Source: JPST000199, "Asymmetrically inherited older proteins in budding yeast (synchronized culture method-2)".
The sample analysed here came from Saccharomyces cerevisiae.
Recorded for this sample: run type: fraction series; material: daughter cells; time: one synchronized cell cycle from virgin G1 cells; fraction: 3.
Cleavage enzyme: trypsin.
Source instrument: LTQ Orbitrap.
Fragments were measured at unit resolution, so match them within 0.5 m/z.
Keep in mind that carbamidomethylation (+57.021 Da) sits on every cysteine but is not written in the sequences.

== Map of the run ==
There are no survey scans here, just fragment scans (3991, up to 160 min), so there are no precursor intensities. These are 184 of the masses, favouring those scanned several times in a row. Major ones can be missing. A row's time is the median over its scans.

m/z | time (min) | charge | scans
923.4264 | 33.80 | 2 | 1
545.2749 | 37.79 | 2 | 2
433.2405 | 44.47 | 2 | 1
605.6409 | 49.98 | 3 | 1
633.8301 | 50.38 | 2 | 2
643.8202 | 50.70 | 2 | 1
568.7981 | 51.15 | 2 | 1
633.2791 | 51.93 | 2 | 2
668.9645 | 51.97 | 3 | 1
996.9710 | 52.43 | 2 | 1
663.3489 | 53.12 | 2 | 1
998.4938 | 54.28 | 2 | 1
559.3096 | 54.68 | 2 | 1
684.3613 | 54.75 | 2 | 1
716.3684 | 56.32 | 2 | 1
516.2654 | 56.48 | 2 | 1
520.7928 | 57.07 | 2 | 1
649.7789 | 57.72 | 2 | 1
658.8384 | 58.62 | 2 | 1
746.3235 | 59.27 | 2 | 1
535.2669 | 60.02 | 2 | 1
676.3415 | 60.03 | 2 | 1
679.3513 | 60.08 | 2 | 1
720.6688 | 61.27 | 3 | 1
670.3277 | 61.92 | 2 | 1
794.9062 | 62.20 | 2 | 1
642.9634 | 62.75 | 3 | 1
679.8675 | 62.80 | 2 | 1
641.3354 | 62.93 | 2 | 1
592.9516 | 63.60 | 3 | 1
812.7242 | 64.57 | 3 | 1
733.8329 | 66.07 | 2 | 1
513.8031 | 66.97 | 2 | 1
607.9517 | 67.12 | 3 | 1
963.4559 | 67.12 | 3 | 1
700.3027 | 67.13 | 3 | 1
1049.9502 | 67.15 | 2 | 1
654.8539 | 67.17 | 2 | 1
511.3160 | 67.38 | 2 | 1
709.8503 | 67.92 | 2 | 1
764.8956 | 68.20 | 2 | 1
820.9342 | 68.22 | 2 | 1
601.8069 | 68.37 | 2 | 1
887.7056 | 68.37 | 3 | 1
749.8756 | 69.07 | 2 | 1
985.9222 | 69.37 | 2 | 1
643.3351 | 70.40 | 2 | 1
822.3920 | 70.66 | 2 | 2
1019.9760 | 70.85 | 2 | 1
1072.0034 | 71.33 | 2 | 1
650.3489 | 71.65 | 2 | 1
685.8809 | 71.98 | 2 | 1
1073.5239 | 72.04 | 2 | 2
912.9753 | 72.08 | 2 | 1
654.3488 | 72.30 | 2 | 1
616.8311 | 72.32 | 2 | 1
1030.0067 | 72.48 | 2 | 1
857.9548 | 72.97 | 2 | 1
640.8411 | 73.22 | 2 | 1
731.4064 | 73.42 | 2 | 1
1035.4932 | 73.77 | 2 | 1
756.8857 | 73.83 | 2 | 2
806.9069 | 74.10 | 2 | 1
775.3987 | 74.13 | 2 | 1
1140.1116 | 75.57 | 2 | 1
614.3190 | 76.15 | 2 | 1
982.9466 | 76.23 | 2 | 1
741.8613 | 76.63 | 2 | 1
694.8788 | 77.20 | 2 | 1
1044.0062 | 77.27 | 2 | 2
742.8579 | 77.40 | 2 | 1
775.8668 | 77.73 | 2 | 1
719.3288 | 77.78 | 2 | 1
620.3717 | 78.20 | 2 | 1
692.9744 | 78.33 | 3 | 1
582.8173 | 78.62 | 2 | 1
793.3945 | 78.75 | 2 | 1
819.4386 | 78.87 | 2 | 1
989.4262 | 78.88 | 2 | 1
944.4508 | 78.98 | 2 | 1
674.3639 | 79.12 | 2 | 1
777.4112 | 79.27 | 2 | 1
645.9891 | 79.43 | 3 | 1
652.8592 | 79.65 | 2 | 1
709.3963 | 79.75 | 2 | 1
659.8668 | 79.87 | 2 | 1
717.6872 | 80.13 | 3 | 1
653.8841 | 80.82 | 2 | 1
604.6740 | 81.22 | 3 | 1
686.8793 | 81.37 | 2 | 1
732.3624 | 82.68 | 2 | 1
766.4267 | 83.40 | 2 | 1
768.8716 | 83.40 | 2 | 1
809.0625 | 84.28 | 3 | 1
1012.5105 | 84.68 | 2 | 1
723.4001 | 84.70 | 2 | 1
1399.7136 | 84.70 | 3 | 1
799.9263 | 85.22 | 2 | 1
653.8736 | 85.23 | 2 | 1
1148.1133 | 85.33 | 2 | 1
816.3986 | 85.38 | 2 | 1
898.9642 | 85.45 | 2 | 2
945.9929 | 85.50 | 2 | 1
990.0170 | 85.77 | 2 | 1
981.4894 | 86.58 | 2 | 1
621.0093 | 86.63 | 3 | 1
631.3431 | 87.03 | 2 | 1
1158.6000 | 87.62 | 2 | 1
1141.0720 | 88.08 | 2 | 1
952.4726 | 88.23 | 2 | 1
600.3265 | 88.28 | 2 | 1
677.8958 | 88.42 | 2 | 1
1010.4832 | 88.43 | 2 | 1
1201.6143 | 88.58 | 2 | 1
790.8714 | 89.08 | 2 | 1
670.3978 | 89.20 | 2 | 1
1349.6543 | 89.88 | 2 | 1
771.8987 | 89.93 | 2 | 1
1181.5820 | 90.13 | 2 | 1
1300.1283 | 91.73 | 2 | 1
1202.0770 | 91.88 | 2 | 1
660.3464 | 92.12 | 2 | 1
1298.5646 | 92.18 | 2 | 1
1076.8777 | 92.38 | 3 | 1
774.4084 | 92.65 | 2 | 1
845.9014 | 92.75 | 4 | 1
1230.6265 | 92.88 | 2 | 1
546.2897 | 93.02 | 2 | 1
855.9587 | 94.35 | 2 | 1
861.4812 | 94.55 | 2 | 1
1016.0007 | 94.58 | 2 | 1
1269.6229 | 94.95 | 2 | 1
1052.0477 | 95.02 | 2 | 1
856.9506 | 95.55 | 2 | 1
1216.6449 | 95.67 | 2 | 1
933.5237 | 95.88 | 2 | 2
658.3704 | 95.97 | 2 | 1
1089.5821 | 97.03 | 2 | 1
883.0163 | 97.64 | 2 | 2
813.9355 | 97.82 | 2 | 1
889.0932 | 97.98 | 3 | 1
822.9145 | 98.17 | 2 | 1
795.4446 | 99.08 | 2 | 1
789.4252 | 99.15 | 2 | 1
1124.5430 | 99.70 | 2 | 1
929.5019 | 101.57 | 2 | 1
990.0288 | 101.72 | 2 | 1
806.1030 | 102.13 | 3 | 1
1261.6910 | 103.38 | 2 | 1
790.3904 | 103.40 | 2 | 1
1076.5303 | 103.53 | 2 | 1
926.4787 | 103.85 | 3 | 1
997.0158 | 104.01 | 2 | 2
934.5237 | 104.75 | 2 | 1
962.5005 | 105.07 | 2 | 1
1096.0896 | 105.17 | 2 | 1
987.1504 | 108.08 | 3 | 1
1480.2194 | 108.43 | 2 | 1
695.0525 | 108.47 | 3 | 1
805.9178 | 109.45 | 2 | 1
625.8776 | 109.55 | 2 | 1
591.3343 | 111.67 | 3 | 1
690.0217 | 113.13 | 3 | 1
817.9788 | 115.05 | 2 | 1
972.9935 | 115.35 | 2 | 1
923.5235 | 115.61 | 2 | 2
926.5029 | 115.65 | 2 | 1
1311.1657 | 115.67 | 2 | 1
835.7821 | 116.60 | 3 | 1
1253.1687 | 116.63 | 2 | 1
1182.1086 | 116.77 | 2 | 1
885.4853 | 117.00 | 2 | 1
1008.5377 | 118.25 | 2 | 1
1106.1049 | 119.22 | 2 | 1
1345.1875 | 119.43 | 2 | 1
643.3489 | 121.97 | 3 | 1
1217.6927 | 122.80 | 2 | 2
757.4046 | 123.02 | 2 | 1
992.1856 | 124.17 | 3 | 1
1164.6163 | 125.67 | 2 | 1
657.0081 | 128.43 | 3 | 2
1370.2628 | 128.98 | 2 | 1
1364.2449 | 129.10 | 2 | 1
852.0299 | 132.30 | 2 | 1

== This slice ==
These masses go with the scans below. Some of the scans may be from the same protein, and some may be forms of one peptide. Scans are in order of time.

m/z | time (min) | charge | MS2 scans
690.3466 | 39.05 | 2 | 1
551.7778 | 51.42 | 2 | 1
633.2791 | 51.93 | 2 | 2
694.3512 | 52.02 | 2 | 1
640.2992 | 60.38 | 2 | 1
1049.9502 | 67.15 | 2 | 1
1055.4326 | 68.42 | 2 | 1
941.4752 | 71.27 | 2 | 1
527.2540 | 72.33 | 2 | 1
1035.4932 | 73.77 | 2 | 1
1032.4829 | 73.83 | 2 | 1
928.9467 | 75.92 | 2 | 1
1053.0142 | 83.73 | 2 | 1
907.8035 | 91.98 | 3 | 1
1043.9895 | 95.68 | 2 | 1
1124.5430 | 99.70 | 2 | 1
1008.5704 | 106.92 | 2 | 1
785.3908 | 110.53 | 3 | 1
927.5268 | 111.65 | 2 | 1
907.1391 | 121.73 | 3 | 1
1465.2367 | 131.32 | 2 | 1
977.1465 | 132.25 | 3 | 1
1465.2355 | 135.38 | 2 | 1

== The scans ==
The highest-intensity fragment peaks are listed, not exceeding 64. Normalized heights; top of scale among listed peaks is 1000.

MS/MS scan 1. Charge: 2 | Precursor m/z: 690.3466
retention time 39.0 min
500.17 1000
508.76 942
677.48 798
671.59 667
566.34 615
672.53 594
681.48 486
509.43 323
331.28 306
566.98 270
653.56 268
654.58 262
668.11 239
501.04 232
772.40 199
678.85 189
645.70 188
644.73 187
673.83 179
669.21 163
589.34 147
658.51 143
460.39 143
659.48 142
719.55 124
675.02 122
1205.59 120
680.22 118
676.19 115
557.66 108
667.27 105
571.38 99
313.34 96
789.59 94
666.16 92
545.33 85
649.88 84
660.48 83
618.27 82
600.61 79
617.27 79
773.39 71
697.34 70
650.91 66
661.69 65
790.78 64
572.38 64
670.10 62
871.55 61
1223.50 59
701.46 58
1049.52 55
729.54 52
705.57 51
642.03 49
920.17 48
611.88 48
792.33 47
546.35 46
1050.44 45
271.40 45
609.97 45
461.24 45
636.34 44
Putative peptide: no reliable match

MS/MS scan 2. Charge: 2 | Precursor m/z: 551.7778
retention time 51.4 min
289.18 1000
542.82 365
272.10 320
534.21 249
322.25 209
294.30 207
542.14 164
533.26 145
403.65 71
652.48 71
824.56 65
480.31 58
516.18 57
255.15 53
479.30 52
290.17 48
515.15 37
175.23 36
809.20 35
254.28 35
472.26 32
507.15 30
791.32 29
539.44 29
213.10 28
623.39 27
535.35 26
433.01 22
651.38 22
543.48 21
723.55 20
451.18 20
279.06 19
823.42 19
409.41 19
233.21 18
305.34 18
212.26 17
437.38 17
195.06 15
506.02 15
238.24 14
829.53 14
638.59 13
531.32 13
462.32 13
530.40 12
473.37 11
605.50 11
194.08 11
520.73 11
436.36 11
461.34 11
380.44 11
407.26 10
Putative peptide: unknown

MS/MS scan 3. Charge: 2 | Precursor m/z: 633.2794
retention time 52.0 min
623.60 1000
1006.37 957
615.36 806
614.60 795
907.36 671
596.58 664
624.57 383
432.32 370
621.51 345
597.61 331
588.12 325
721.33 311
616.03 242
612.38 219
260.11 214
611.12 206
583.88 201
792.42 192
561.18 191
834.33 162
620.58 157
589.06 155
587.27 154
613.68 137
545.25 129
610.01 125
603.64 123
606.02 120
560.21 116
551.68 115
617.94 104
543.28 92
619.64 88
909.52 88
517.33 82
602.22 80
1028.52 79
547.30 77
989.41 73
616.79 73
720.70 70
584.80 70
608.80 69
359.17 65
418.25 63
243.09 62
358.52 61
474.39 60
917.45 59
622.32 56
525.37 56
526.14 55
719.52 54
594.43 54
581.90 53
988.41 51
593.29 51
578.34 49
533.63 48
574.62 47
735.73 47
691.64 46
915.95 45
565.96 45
Putative peptide: VCVDASSDPMGK
Assignment confidence: confident, 99%
Protein: Nucleolar pre-ribosomal-associated protein 1 (URB1, P34241)
Peak annotations: 1006.37 = y(10), 907.36 = y(9), 432.32 = y(4), 721.33 = y(7), 260.11 = b(2), 583.88 = y(11)^2, 792.42 = y(8), 834.33 = b(8), 545.25 = b(5), 517.33 = a(5), 547.30 = y(5), 989.41 = y(10)-NH3, 359.17 = b(3), 243.09 = b(2)-NH3, 988.41 = y(10)-H2O

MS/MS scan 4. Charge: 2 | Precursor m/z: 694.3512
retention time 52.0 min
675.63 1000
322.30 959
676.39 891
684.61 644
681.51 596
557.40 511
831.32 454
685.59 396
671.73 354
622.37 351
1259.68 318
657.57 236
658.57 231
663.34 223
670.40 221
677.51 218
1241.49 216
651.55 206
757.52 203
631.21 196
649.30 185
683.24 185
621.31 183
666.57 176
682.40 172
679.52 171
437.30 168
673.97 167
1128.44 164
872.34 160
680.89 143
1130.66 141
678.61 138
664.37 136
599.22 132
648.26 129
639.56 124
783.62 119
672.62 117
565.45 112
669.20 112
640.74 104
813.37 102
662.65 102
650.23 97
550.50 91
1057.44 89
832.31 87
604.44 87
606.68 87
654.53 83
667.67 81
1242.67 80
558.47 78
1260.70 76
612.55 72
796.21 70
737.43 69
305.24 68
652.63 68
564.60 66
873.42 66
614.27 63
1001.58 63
Putative peptide: KEEEDSIPEAIK
Assignment confidence: confident, 99%
Protein: F-actin capping regulator BSP1 (BSP1, Q06604)
Peak annotations: 557.40 = y(5), 831.32 = b(7), 1259.68 = y(11), 670.40 = y(6), 1241.49 = b(11), 757.52 = y(7), 631.21 = b(5), 621.31 = b(11)^2 or y(11)-H2O^2, 1128.44 = b(10), 872.34 = y(8), 1130.66 = y(10), 813.37 = b(7)-H2O, 1057.44 = b(9), 832.31 = b(7) iso1, 1242.67 = b(11) iso1, 558.47 = y(5) iso1, 1260.70 = y(11) iso1, 873.42 = y(8) iso1, 614.27 = b(5)-NH3, 1001.58 = y(9)

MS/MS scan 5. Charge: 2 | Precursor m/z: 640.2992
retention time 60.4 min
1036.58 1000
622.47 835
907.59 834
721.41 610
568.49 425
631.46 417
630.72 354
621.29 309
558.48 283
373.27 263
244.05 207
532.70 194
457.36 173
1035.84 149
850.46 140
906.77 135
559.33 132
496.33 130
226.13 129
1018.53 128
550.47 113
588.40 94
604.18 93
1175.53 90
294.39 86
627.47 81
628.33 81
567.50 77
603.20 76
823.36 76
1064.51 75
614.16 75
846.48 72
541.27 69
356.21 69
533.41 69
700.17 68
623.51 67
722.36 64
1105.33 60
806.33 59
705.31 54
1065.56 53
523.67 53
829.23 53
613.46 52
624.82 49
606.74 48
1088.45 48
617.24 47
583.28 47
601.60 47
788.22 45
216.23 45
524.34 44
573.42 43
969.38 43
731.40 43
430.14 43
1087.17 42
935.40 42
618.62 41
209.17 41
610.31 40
Putative peptide: NEEGEYTYLR[Label:13C(6)]
Assignment confidence: confident, 99%
Protein: FACT complex subunit SPT16 (SPT16, P32558)
Peak annotations: 1036.58 = y(8), 907.59 = y(7), 721.41 = y(5), 631.46 = parent-H2O^2, 558.48 = y(4), 373.27 = b(3), 244.05 = b(2), 457.36 = y(3), 850.46 = y(6), 559.33 = b(5), 226.13 = b(2)-H2O, 1018.53 = y(8)-H2O, 294.39 = y(2), 823.36 = b(7), 541.27 = b(5)-H2O, 356.21 = b(3)-NH3, 722.36 = b(6), 806.33 = b(7)-NH3, 705.31 = b(6)-NH3, 216.23 = a(2), 969.38 = b(8)-NH3, 430.14 = b(4)

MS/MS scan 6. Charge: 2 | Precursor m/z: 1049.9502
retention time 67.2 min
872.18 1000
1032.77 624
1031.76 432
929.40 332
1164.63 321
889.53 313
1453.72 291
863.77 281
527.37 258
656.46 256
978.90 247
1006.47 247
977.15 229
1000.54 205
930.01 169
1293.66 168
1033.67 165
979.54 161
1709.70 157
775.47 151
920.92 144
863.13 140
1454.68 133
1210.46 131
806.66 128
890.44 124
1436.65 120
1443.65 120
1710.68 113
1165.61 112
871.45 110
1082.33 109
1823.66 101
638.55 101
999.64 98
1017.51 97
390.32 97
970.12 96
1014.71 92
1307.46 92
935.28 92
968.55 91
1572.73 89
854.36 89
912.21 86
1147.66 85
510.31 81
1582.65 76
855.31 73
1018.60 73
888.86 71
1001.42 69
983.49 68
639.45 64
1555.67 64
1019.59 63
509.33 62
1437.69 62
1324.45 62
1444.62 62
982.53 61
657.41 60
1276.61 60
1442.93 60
Putative peptide: AAVDCECEFQNLEHNEK[Label:13C(6)]
Assignment confidence: confident, 99%
Protein: Uncharacterized protein YPR148C (YPR148C, Q06523)
Peak annotations: 872.18 = y(13)^2, 929.40 = y(14)^2, 1164.63 = y(9), 889.53 = y(7), 1453.72 = y(11), 978.90 = y(15)^2, 1000.54 = y(8)-NH3, 1293.66 = y(10), 775.47 = y(6), 863.13 = y(13)-H2O^2, 1454.68 = y(11) iso1, 1210.46 = b(10), 890.44 = y(7) iso1, 1436.65 = y(11)-NH3, 1165.61 = y(9) iso1, 871.45 = y(7)-H2O, 1082.33 = b(9), 638.55 = y(10)-H2O^2, 999.64 = y(8)-H2O, 1017.51 = y(8), 970.12 = y(15)-H2O^2, 1014.71 = y(16)^2, 1307.46 = b(11)-NH3, 935.28 = b(8), 1147.66 = y(9)-NH3, 1582.65 = y(12), 1018.60 = y(8) iso1, 1001.42 = y(8)-NH3 iso1, 509.33 = y(8)^2, 1324.45 = b(11), 1276.61 = y(10)-NH3

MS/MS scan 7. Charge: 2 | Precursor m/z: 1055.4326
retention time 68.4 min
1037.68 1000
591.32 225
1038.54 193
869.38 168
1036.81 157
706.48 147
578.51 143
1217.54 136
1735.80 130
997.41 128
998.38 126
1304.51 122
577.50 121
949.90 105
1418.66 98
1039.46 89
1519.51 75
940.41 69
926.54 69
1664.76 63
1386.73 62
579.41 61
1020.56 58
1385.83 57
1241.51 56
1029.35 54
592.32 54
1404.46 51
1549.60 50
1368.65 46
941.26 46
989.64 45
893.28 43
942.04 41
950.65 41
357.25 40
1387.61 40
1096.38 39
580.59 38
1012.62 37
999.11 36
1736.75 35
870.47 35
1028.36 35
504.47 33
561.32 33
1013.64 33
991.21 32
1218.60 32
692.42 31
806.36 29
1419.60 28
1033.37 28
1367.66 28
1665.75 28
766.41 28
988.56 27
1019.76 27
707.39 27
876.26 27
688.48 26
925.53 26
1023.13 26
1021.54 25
Putative peptide: NPYADMNSYGGAYDSNTNR
Assignment confidence: confident, 99%
Protein: Protein transport protein SEC9 (SEC9, P40357)
Peak annotations: 591.32 = y(5), 869.38 = y(7), 706.48 = y(6), 1217.54 = y(11), 1735.80 = y(16), 997.41 = y(9), 1304.51 = y(12), 949.90 = y(17)^2, 1418.66 = y(13), 1519.51 = b(14), 940.41 = y(8), 1664.76 = y(15), 1241.51 = b(12), 592.32 = y(5) iso1, 1404.46 = b(13), 1549.60 = y(14), 941.26 = y(8) iso1, 893.28 = b(8), 357.25 = b(3)-H2O, 1096.38 = b(10)-NH3, 1736.75 = y(16) iso1, 870.47 = y(7) iso1, 561.32 = b(5), 1218.60 = y(11) iso1, 692.42 = b(6), 806.36 = b(7), 1419.60 = y(13) iso1, 1665.75 = y(15) iso1, 707.39 = y(6) iso1, 876.26 = b(8)-NH3

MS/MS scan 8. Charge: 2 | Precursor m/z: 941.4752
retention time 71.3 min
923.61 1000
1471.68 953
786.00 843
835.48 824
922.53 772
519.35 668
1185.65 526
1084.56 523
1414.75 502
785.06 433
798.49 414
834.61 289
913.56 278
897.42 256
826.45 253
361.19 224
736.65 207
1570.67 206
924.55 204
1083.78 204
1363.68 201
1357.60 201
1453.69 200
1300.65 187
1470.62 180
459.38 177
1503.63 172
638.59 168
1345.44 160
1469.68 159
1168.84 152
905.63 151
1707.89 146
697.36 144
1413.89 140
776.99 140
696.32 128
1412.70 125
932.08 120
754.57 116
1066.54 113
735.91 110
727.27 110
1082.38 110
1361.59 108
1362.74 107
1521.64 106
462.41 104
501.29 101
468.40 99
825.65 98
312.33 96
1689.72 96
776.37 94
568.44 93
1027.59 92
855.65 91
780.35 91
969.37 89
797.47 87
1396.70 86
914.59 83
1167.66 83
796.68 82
Putative peptide: VIVVGGGDTGNDCLGTSVR[Label:13C(6)]
Assignment confidence: confident, 99%
Protein: Glutamate synthase [NADH] (GLT1, Q12680)
Peak annotations: 1471.68 = y(15), 786.00 = y(16)^2, 835.48 = y(17)^2, 1185.65 = y(11), 1084.56 = y(10), 1414.75 = y(14) or b(15), 798.49 = y(7) or b(9), 913.56 = y(8), 736.65 = y(15)^2, 1570.67 = y(16), 1357.60 = y(13) or b(14), 1453.69 = y(15)-H2O, 1300.65 = y(12), 638.59 = y(6), 697.36 = b(8), 1066.54 = b(12)-H2O or y(10)-H2O, 468.40 = b(5) or y(4), 312.33 = b(3), 1027.59 = y(9), 855.65 = b(10), 1396.70 = b(15)-H2O or y(14)-H2O, 914.59 = y(8) iso1

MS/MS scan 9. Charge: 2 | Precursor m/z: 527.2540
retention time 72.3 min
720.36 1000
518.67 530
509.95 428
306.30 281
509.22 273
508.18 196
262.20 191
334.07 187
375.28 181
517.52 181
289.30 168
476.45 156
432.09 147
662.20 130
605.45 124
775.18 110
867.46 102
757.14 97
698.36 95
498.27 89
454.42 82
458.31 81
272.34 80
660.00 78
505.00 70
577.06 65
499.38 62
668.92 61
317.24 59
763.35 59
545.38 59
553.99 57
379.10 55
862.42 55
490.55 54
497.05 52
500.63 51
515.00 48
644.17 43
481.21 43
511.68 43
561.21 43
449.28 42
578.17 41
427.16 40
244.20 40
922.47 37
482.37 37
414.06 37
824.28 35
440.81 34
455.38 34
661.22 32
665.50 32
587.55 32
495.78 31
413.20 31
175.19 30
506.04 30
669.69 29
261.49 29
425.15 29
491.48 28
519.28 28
Putative peptide: WFDETISR
Assignment confidence: confident, 99%
Protein: Nucleolar pre-ribosomal-associated protein 1 (URB1, P34241)
Peak annotations: 720.36 = y(6), 518.67 = parent-H2O^2, 306.30 = a(2), 262.20 = y(2), 334.07 = b(2), 375.28 = y(3), 476.45 = y(4), 605.45 = y(5), 867.46 = y(7), 458.31 = y(4)-H2O, 449.28 = b(3), 244.20 = y(2)-H2O, 175.19 = y(1)

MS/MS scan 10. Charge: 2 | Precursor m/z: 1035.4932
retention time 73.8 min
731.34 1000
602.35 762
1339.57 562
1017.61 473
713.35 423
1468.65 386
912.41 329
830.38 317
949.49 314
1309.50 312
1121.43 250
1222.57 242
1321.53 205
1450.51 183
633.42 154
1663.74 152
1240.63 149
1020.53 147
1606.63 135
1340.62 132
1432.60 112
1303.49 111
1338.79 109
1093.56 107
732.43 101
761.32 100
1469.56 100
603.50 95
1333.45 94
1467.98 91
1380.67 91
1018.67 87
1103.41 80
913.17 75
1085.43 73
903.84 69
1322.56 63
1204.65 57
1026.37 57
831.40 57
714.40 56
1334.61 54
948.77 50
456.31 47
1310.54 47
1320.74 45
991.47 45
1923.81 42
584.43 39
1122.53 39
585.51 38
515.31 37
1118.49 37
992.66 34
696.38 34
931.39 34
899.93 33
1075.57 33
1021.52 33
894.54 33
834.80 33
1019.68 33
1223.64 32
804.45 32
Putative peptide: FVCGPEASTTALVEPNEDK[Label:13C(6)]
Assignment confidence: confident, 99%
Protein: S-adenosylmethionine decarboxylase proenzyme (SPE2, P21182)
Peak annotations: 912.41 = y(17)^2, 830.38 = b(8)-H2O, 949.49 = y(8), 1309.50 = y(12), 1121.43 = y(10) or b(11), 1222.57 = y(11), 1663.74 = y(16), 1020.53 = y(9), 1606.63 = y(15), 761.32 = b(7), 1333.45 = b(13), 1380.67 = y(13), 1204.65 = y(11)-H2O, 1026.37 = parent-H2O^2, 831.40 = b(8)-H2O iso1, 1334.61 = b(13) iso1, 1310.54 = y(12) iso1, 1021.52 = y(9) iso1, 1223.64 = y(11) iso1

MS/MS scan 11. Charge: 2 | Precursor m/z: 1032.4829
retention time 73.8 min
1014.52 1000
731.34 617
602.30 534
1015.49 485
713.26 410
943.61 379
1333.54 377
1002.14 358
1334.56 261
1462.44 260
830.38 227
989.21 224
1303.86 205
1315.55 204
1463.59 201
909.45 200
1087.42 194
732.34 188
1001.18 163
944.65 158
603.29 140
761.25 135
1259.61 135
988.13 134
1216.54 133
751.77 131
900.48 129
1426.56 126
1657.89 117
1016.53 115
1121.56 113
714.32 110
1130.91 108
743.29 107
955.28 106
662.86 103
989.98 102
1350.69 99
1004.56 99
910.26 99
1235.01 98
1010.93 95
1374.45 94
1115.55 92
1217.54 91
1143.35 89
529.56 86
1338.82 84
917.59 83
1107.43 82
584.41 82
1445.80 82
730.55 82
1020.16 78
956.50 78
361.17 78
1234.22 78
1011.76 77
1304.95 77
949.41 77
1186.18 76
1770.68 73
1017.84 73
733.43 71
Relative to scan 10, this peptide measures about 6.02 Da lighter. The peaks in common include that scan's b(7) and b(13). Moved by the same mass: that scan's y(8) to 943.61, y(9) to 1014.52, y(12) to 1303.86, y(13) to 1374.45, y(16) to 1657.89.
Putative peptide: FVCGPEASTTALVEPNEDK
Assignment confidence: confident, 99%
Protein: S-adenosylmethionine decarboxylase proenzyme (SPE2, P21182)
Peak annotations: 1014.52 = y(9), 731.34 = y(6), 602.30 = y(5), 1015.49 = y(9) iso1, 713.26 = y(6)-H2O, 943.61 = y(8), 1333.54 = b(13), 1334.56 = b(13) iso1, 1462.44 = b(14), 830.38 = y(7) or b(8)-H2O, 1303.86 = y(12), 1315.55 = b(13)-H2O, 1463.59 = b(14) iso1, 909.45 = y(17)^2, 732.34 = y(6) iso1, 944.65 = y(8) iso1, 603.29 = y(5) iso1, 761.25 = b(7), 1216.54 = y(11) or b(12)-H2O, 1657.89 = y(16), 1121.56 = b(11), 743.29 = b(7)-H2O, 1374.45 = y(13), 1115.55 = y(10), 1304.95 = y(12) iso1, 949.41 = b(9)

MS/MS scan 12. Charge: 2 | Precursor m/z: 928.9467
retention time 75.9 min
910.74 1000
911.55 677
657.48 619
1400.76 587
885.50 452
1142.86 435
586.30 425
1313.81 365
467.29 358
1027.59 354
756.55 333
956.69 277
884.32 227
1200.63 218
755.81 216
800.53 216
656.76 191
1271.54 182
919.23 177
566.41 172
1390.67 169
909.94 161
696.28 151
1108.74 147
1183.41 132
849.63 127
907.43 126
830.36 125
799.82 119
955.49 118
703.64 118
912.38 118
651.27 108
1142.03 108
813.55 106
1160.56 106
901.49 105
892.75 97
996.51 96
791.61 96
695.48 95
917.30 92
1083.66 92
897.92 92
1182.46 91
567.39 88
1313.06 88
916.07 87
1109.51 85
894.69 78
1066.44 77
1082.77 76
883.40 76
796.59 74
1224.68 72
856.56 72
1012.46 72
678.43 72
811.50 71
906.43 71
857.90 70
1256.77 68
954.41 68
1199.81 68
Putative peptide: WAAQSGNDAAEVALYER[Label:13C(6)]
Assignment confidence: confident, 99%
Protein: Kinetochore protein SPC25 (SPC25, P40014)
Peak annotations: 657.48 = y(5), 1400.76 = y(13), 885.50 = y(7), 1142.86 = y(10), 586.30 = y(4), 1313.81 = y(12), 1027.59 = y(9), 756.55 = y(6), 956.69 = y(8), 884.32 = b(9)-NH3, 1200.63 = b(12), 800.53 = y(15)^2, 1271.54 = b(13), 830.36 = b(8), 955.49 = b(10)-NH3, 813.55 = b(8)-NH3, 901.49 = b(9), 1083.66 = b(11)-H2O, 883.40 = b(9)-H2O, 1256.77 = y(11), 954.41 = b(10)-H2O

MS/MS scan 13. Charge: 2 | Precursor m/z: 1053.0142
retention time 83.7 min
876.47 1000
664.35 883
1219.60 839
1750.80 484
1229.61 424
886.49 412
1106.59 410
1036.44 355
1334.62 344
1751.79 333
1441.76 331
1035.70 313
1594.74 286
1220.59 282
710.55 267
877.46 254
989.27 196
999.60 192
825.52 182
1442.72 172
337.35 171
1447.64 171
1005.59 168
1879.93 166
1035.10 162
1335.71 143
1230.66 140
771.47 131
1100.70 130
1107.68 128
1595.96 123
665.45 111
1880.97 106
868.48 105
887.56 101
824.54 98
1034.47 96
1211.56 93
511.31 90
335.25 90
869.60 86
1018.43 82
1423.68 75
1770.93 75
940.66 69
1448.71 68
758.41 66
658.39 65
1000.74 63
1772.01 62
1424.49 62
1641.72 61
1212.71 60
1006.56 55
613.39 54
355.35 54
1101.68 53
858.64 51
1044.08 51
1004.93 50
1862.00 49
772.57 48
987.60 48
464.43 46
Putative peptide: KPEGVFLDITEPDSIECR
Assignment confidence: confident, 99%
Protein: NAD-dependent malic enzyme, mitochondrial (MAE1, P36013)
Peak annotations: 876.47 = y(7), 664.35 = y(5), 1219.60 = y(10), 1750.80 = y(15), 1229.61 = b(11), 886.49 = b(8), 1106.59 = y(9), 1334.62 = y(11), 1751.79 = y(15) iso1, 1441.76 = b(13), 1594.74 = y(13), 1220.59 = y(10) iso1, 877.46 = y(7) iso1, 989.27 = y(17)^2, 999.60 = b(9), 1442.72 = b(13) iso1, 337.35 = b(3)-H2O, 1447.64 = y(12), 1005.59 = y(8), 1879.93 = y(16), 1335.71 = y(11) iso1, 1230.66 = b(11) iso1, 771.47 = b(7), 1100.70 = b(10), 1107.68 = y(9) iso1, 665.45 = y(5) iso1, 1880.97 = y(16) iso1, 868.48 = b(8)-H2O, 887.56 = b(8) iso1, 511.31 = b(5), 335.25 = y(2), 1423.68 = b(13)-H2O, 1770.93 = b(16), 940.66 = y(16)^2, 1448.71 = y(12) iso1, 658.39 = b(6), 1000.74 = b(9) iso1, 1772.01 = b(16) iso1, 1424.49 = b(13)-H2O iso1, 1006.56 = y(8) iso1, 355.35 = b(3), 1101.68 = b(10) iso1, 858.64 = a(8), 1044.08 = parent-H2O^2, 1862.00 = y(16)-H2O, 772.57 = b(7) iso1, 987.60 = y(8)-H2O

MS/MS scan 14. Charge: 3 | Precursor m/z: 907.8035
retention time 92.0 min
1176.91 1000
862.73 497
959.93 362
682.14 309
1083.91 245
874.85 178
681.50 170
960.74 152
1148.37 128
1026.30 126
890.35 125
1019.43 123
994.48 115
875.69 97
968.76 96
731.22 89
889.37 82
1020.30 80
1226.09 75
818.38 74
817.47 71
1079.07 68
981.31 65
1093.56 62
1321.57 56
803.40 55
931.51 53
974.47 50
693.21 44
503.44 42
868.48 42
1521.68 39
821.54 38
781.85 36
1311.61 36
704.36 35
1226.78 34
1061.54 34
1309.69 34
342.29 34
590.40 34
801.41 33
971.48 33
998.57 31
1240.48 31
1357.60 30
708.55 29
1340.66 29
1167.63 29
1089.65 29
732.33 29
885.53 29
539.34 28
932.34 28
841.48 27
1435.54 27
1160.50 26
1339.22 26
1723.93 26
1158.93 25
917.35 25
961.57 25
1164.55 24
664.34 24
Putative peptide: VGNVGEDDVLPEISHAGDVSTTLGVIK
Assignment confidence: confident, 98%
Protein: Elongation factor 3B (HEF3, P53978)
Peak annotations: 1176.91 = y(23)^2, 862.73 = y(17)^2, 959.93 = y(19)-H2O^2 or y(19)-NH3^2, 1083.91 = y(21)^2, 874.85 = y(26)^3, 1148.37 = y(22)^2, 1026.30 = y(20)^2, 968.76 = y(19)^2, 731.22 = y(7), 1226.09 = y(24)^2, 818.38 = y(8), 693.21 = y(14)^2, 1311.61 = y(26)^2, 801.41 = y(8)-NH3, 998.57 = b(10), 1089.65 = y(11), 732.33 = y(7) iso1, 885.53 = b(9), 539.34 = b(6)-NH3, 1160.50 = y(12), 1723.93 = y(17)

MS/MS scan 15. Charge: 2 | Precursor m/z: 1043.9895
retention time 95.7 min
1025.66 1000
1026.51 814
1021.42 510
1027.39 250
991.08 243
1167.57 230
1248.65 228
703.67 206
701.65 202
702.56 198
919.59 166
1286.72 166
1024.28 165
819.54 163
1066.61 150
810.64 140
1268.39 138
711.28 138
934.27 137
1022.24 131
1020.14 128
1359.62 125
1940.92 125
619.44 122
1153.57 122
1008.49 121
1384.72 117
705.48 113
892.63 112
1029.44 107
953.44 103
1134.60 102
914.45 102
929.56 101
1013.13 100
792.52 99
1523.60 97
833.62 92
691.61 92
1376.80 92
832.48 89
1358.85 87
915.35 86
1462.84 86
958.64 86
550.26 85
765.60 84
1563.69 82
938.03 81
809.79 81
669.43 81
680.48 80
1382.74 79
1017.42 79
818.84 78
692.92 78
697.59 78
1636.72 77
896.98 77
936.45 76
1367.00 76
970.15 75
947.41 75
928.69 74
Putative peptide: TAMFLFQNLSDNSNDEIK
Assignment confidence: confident, 99%
Protein: Cargo-transport protein YPP1 (YPP1, P46951)
Peak annotations: 1021.42 = y(9), 1248.65 = y(11), 819.54 = y(7), 1066.61 = b(9), 711.28 = b(6), 934.27 = y(8), 1022.24 = y(9) iso1, 1359.62 = y(12)-NH3, 1940.92 = b(17), 1153.57 = b(10), 705.48 = y(6), 892.63 = y(15)^2, 953.44 = b(8), 1134.60 = y(10), 1523.60 = y(13), 1376.80 = y(12), 1382.74 = b(12), 818.84 = y(14)^2, 1636.72 = y(14), 936.45 = b(8)-NH3

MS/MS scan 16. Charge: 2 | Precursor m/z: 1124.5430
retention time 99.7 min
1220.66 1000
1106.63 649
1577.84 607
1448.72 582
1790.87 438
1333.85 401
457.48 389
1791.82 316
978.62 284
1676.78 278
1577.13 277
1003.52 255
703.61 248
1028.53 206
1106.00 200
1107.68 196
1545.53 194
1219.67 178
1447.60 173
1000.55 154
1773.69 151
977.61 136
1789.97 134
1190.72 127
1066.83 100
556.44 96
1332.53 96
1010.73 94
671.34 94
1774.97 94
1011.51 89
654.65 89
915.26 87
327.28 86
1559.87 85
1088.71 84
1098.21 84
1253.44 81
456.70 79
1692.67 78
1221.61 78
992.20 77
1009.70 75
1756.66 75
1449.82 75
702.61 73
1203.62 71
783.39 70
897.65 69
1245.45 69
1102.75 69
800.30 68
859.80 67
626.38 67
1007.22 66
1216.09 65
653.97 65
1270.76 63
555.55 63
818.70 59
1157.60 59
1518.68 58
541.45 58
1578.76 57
Putative peptide: WSAINVEDINQCDFVYLR[Label:13C(6)]
Assignment confidence: confident, 99%
Protein: Cell division control protein 10 (CDC10, P25342)
Peak annotations: 1220.66 = y(9), 1106.63 = y(8), 1577.84 = y(12), 1448.72 = y(11), 1790.87 = y(14), 1333.85 = y(10), 457.48 = y(3), 978.62 = y(7), 1676.78 = y(13), 703.61 = y(5), 1028.53 = b(9), 1107.68 = y(8) iso1, 1545.53 = b(13), 1000.55 = a(9), 1773.69 = b(15)-H2O or y(14)-NH3, 556.44 = y(4), 1010.73 = b(9)-H2O, 671.34 = b(6), 1774.97 = b(15)-NH3, 915.26 = b(8), 327.28 = b(3)-H2O, 1559.87 = y(12)-H2O, 1088.71 = y(8)-H2O, 1692.67 = b(14), 1221.61 = y(9) iso1, 1449.82 = y(11) iso1, 1203.62 = y(9)-NH3, 783.39 = b(7)-NH3, 897.65 = b(8)-H2O, 1270.76 = b(11), 555.55 = b(5)-NH3, 818.70 = y(6), 1578.76 = y(12) iso1

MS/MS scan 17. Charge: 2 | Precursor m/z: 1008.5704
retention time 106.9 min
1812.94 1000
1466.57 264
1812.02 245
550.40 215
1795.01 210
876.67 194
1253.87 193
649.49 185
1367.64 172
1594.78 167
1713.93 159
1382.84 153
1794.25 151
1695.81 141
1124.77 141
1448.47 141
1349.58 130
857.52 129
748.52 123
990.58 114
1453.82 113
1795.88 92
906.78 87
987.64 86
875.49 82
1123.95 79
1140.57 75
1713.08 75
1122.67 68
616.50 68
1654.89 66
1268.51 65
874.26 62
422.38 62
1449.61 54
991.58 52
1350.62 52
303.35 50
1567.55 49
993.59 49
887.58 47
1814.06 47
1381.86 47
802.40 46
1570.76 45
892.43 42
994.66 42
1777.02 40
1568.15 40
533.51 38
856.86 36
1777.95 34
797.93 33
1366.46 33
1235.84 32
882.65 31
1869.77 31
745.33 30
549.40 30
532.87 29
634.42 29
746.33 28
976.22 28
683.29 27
Putative peptide: KPITKTVFGAPLDVLCEK
Assignment confidence: tentative, 40%
Could also be: something else (tentative, 60%)
Protein: Rho-GTPase-activating protein LRG1 (LRG1, P35688), if the peptide is right
Peak annotations: 550.40 = b(5)-H2O, 876.67 = y(7), 1253.87 = b(12), 1140.57 = b(11), 1713.08 = a(16), 1122.67 = b(11)-H2O, 422.38 = b(4)-H2O, 1235.84 = b(12)-H2O, 745.33 = y(6)-H2O, 549.40 = y(4)

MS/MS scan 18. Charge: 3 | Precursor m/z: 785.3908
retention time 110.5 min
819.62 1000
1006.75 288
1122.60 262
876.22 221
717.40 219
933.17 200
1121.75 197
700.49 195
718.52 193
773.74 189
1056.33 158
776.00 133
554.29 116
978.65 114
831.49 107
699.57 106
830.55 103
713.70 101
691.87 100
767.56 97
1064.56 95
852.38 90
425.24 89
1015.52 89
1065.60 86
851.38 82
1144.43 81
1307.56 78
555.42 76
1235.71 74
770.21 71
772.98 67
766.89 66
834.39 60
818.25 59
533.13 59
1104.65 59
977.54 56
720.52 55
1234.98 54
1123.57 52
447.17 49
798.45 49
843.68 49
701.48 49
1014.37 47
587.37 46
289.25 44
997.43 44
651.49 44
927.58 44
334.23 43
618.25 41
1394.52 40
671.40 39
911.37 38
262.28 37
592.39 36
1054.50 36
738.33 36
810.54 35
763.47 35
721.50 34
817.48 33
Putative peptide: QDVFNIPDEILHEFSTSQTK[Label:13C(6)]
Assignment confidence: fairly confident, 90%
Protein: Nucleoporin NUP170 (NUP170, P38181)
Peak annotations: 819.62 = y(14)^2, 1006.75 = y(17)^2, 876.22 = y(15)^2, 717.40 = b(6), 933.17 = y(16)^2, 1056.33 = y(18)^2, 776.00 = b(13)^2, 713.70 = y(12)^2, 766.89 = b(13)-H2O^2, 911.37 = b(8)-H2O, 592.39 = y(10)^2

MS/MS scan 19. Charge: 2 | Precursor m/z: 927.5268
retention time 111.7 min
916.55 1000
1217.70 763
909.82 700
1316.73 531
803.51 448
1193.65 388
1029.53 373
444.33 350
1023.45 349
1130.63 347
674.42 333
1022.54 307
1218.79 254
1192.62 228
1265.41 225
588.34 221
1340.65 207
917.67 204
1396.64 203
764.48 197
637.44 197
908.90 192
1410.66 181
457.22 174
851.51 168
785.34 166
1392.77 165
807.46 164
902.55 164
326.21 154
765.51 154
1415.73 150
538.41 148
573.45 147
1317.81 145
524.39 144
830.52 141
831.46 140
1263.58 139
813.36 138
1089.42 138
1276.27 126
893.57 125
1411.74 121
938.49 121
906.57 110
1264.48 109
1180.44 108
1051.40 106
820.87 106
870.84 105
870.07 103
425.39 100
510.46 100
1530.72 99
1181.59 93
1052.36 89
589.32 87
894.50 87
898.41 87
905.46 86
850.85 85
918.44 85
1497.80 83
Putative peptide: LPLDVVSTILETEPSLK
Assignment confidence: confident, 99%
Protein: Ribosomal lysine N-methyltransferase 1 (RKM1, Q08961)
Peak annotations: 916.55 = y(8), 1217.70 = y(11), 1316.73 = y(12), 803.51 = y(7), 1029.53 = y(9), 444.33 = y(4), 1130.63 = y(10), 674.42 = y(6), 1218.79 = y(11) iso1, 917.67 = y(8) iso1, 637.44 = b(6), 1392.77 = b(13)-H2O, 807.46 = b(8)-H2O, 1415.73 = y(13), 538.41 = b(5), 573.45 = y(5), 1317.81 = y(12) iso1, 938.49 = b(9), 510.46 = a(5), 1530.72 = y(14)

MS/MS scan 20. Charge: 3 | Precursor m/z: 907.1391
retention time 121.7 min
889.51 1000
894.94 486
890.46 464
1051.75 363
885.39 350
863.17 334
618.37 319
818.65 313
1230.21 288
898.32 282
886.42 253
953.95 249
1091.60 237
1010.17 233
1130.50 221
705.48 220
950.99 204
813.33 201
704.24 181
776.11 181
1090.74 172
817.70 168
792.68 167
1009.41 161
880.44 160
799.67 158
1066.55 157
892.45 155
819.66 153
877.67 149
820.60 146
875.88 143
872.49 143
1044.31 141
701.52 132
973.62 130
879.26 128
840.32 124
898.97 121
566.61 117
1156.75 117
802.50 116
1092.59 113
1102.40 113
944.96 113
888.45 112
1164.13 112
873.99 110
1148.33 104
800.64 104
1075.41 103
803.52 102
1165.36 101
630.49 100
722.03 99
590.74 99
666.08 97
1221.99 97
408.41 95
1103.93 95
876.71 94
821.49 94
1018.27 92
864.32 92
Putative peptide: LTVEGAIECPLESFQLLNSPLFNK
Assignment confidence: fairly confident, 90%
Protein: NAD-dependent malic enzyme, mitochondrial (MAE1, P36013)
Peak annotations: 894.94 = b(16)^2, 1051.75 = b(19)^2, 885.39 = b(16)-H2O^2, 618.37 = y(5), 1230.21 = b(22)^2, 953.95 = y(16)^2, 705.48 = y(6), 950.99 = b(17)^2, 813.33 = b(8), 973.62 = b(9), 873.99 = y(15)^2, 1075.41 = y(18)^2, 408.41 = y(3)

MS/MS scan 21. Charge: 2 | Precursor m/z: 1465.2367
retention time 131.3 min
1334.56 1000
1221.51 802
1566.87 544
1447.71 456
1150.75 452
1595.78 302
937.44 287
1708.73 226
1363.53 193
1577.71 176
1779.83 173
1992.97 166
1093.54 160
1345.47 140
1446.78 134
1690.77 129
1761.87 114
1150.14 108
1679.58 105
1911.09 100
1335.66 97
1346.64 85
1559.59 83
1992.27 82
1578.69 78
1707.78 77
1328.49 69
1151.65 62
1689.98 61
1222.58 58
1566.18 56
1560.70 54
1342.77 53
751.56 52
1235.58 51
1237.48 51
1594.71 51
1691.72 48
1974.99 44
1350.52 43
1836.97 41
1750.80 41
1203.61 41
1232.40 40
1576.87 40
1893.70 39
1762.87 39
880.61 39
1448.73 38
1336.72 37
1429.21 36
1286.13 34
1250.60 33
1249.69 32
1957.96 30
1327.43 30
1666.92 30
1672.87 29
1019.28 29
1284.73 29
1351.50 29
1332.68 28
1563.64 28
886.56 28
Putative peptide: RFLDIKIFSENETNEHVFNSQSFK
Assignment confidence: leaning, 70%
Could also be: STGSYIAGTNGTSNGLIPM[Oxidation]IRVFNNTAR via the M+1 peak (doubtful, 10%); something else (doubtful, 20%)
Protein: Transcription factor PDR1 (PDR1, P12383), if the peptide is right
Peak annotations (first sequence): 1566.87 = y(13), 1363.53 = b(11), 1093.54 = y(9), 1690.77 = b(14)-NH3, 1707.78 = b(14), 1689.98 = b(14)-H2O, 1691.72 = b(14)-NH3 iso1, 1836.97 = b(15), 1576.87 = b(13)-NH3, 1249.69 = b(10), 886.56 = b(7)

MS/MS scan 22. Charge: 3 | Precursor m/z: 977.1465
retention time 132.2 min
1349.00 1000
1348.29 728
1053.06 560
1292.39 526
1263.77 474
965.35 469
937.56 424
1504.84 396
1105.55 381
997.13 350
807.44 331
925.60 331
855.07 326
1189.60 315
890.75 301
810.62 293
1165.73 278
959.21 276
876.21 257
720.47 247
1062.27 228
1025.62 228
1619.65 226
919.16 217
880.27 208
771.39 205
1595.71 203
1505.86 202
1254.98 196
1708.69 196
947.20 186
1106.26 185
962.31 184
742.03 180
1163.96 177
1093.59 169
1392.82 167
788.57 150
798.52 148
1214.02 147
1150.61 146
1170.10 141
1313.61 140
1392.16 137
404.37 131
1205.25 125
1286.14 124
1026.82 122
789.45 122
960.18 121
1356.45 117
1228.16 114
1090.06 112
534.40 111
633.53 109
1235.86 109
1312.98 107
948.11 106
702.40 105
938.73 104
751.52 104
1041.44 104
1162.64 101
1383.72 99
Putative peptide: SGSTAVAQFISDIENVMVDSASSVQTSAK
Assignment confidence: fairly confident, 90%
Protein: Ribosomal RNA-processing protein 12 (RRP12, Q12754)
Peak annotations: 1053.06 = b(21)-H2O^2, 1263.77 = y(24)^2, 965.35 = y(10), 1105.55 = b(22)^2, 807.44 = y(8), 925.60 = b(18)^2, 1189.60 = b(24)-H2O^2, 810.62 = b(16)^2, 876.21 = b(17)^2, 720.47 = y(7), 1619.65 = b(16), 962.31 = b(10), 1214.02 = y(23)^2, 1313.61 = b(26)^2, 1392.16 = b(28)^2, 404.37 = y(8)^2 or b(5), 1205.25 = y(23)-H2O^2, 1356.45 = b(27)^2, 534.40 = y(5), 633.53 = y(6), 702.40 = b(8) or y(7)-H2O, 1041.44 = y(20)^2

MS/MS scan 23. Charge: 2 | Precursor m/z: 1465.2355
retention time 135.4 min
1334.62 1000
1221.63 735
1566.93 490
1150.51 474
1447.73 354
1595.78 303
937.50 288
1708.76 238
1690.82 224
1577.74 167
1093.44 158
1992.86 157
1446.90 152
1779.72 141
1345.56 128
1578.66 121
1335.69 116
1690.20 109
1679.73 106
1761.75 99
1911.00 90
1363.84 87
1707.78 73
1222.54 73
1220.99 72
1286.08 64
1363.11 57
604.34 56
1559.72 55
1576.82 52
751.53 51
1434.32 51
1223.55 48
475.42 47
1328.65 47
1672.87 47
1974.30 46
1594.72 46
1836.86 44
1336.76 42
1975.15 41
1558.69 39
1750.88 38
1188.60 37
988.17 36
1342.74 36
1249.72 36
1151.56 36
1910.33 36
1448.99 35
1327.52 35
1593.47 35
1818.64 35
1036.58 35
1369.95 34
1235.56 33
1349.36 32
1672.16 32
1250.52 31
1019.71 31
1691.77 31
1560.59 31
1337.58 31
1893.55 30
Putative peptide: RFLDIKIFSENETNEHVFNSQSFK
Assignment confidence: fairly confident, 90%
Protein: Transcription factor PDR1 (PDR1, P12383)
Peak annotations: 1221.63 = a(10), 1566.93 = y(13), 1690.82 = b(14)-NH3, 1093.44 = y(9), 1345.56 = b(11)-H2O, 1679.73 = a(14), 1363.84 = b(11), 1707.78 = b(14), 1576.82 = b(13)-NH3, 1836.86 = b(15), 1249.72 = b(10), 1691.77 = b(14)-NH3 iso1

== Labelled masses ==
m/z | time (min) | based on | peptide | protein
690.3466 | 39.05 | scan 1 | unknown | -
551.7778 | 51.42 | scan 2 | unknown | -
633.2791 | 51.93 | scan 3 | VCVDASSDPMGK | URB1
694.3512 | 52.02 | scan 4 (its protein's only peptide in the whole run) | KEEEDSIPEAIK | BSP1 (rests on one peptide)
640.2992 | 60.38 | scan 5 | NEEGEYTYLR[Label:13C(6)] | SPT16
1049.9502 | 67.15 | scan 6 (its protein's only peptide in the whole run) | AAVDCECEFQNLEHNEK[Label:13C(6)] | YPR148C (rests on one peptide)
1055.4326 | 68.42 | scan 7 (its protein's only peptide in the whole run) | NPYADMNSYGGAYDSNTNR | SEC9 (rests on one peptide)
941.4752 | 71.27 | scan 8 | VIVVGGGDTGNDCLGTSVR[Label:13C(6)] | GLT1
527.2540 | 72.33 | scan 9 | WFDETISR | URB1
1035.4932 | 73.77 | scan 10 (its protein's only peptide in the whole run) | FVCGPEASTTALVEPNEDK[Label:13C(6)] | SPE2 (rests on one peptide)
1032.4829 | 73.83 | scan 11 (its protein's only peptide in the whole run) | FVCGPEASTTALVEPNEDK | SPE2 (rests on one peptide)
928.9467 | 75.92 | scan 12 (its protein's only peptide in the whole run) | WAAQSGNDAAEVALYER[Label:13C(6)] | SPC25 (rests on one peptide)
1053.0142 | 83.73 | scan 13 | KPEGVFLDITEPDSIECR | MAE1
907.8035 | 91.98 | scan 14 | VGNVGEDDVLPEISHAGDVSTTLGVIK | HEF3
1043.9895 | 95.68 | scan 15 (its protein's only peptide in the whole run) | TAMFLFQNLSDNSNDEIK | YPP1 (rests on one peptide)
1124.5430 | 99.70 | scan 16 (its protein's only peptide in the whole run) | WSAINVEDINQCDFVYLR[Label:13C(6)] | CDC10 (rests on one peptide)
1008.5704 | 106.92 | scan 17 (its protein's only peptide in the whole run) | KPITKTVFGAPLDVLCEK (only a guess) | LRG1, if the peptide is right (rests on one peptide)
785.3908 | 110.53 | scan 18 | QDVFNIPDEILHEFSTSQTK[Label:13C(6)] | NUP170
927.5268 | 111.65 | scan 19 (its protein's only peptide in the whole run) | LPLDVVSTILETEPSLK | RKM1 (rests on one peptide)
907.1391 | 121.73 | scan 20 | LTVEGAIECPLESFQLLNSPLFNK | MAE1
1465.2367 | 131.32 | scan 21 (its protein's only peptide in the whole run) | RFLDIKIFSENETNEHVFNSQSFK (uncertain) | PDR1, if the peptide is right (rests on one peptide)
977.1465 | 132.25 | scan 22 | SGSTAVAQFISDIENVMVDSASSVQTSAK | RRP12
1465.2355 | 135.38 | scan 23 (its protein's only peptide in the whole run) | RFLDIKIFSENETNEHVFNSQSFK | PDR1 (rests on one peptide)

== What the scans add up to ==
- Scans 3 and 9: 2 peptides of Nucleolar pre-ribosomal-associated protein 1 (URB1, P34241). These scans cover residues 652-659 and 995-1006 of its 1764 residues.
- Scans 13 and 20: 2 peptides of NAD-dependent malic enzyme, mitochondrial (MAE1, P36013). These scans cover residues 88-111 and 204-221 of its 669 residues.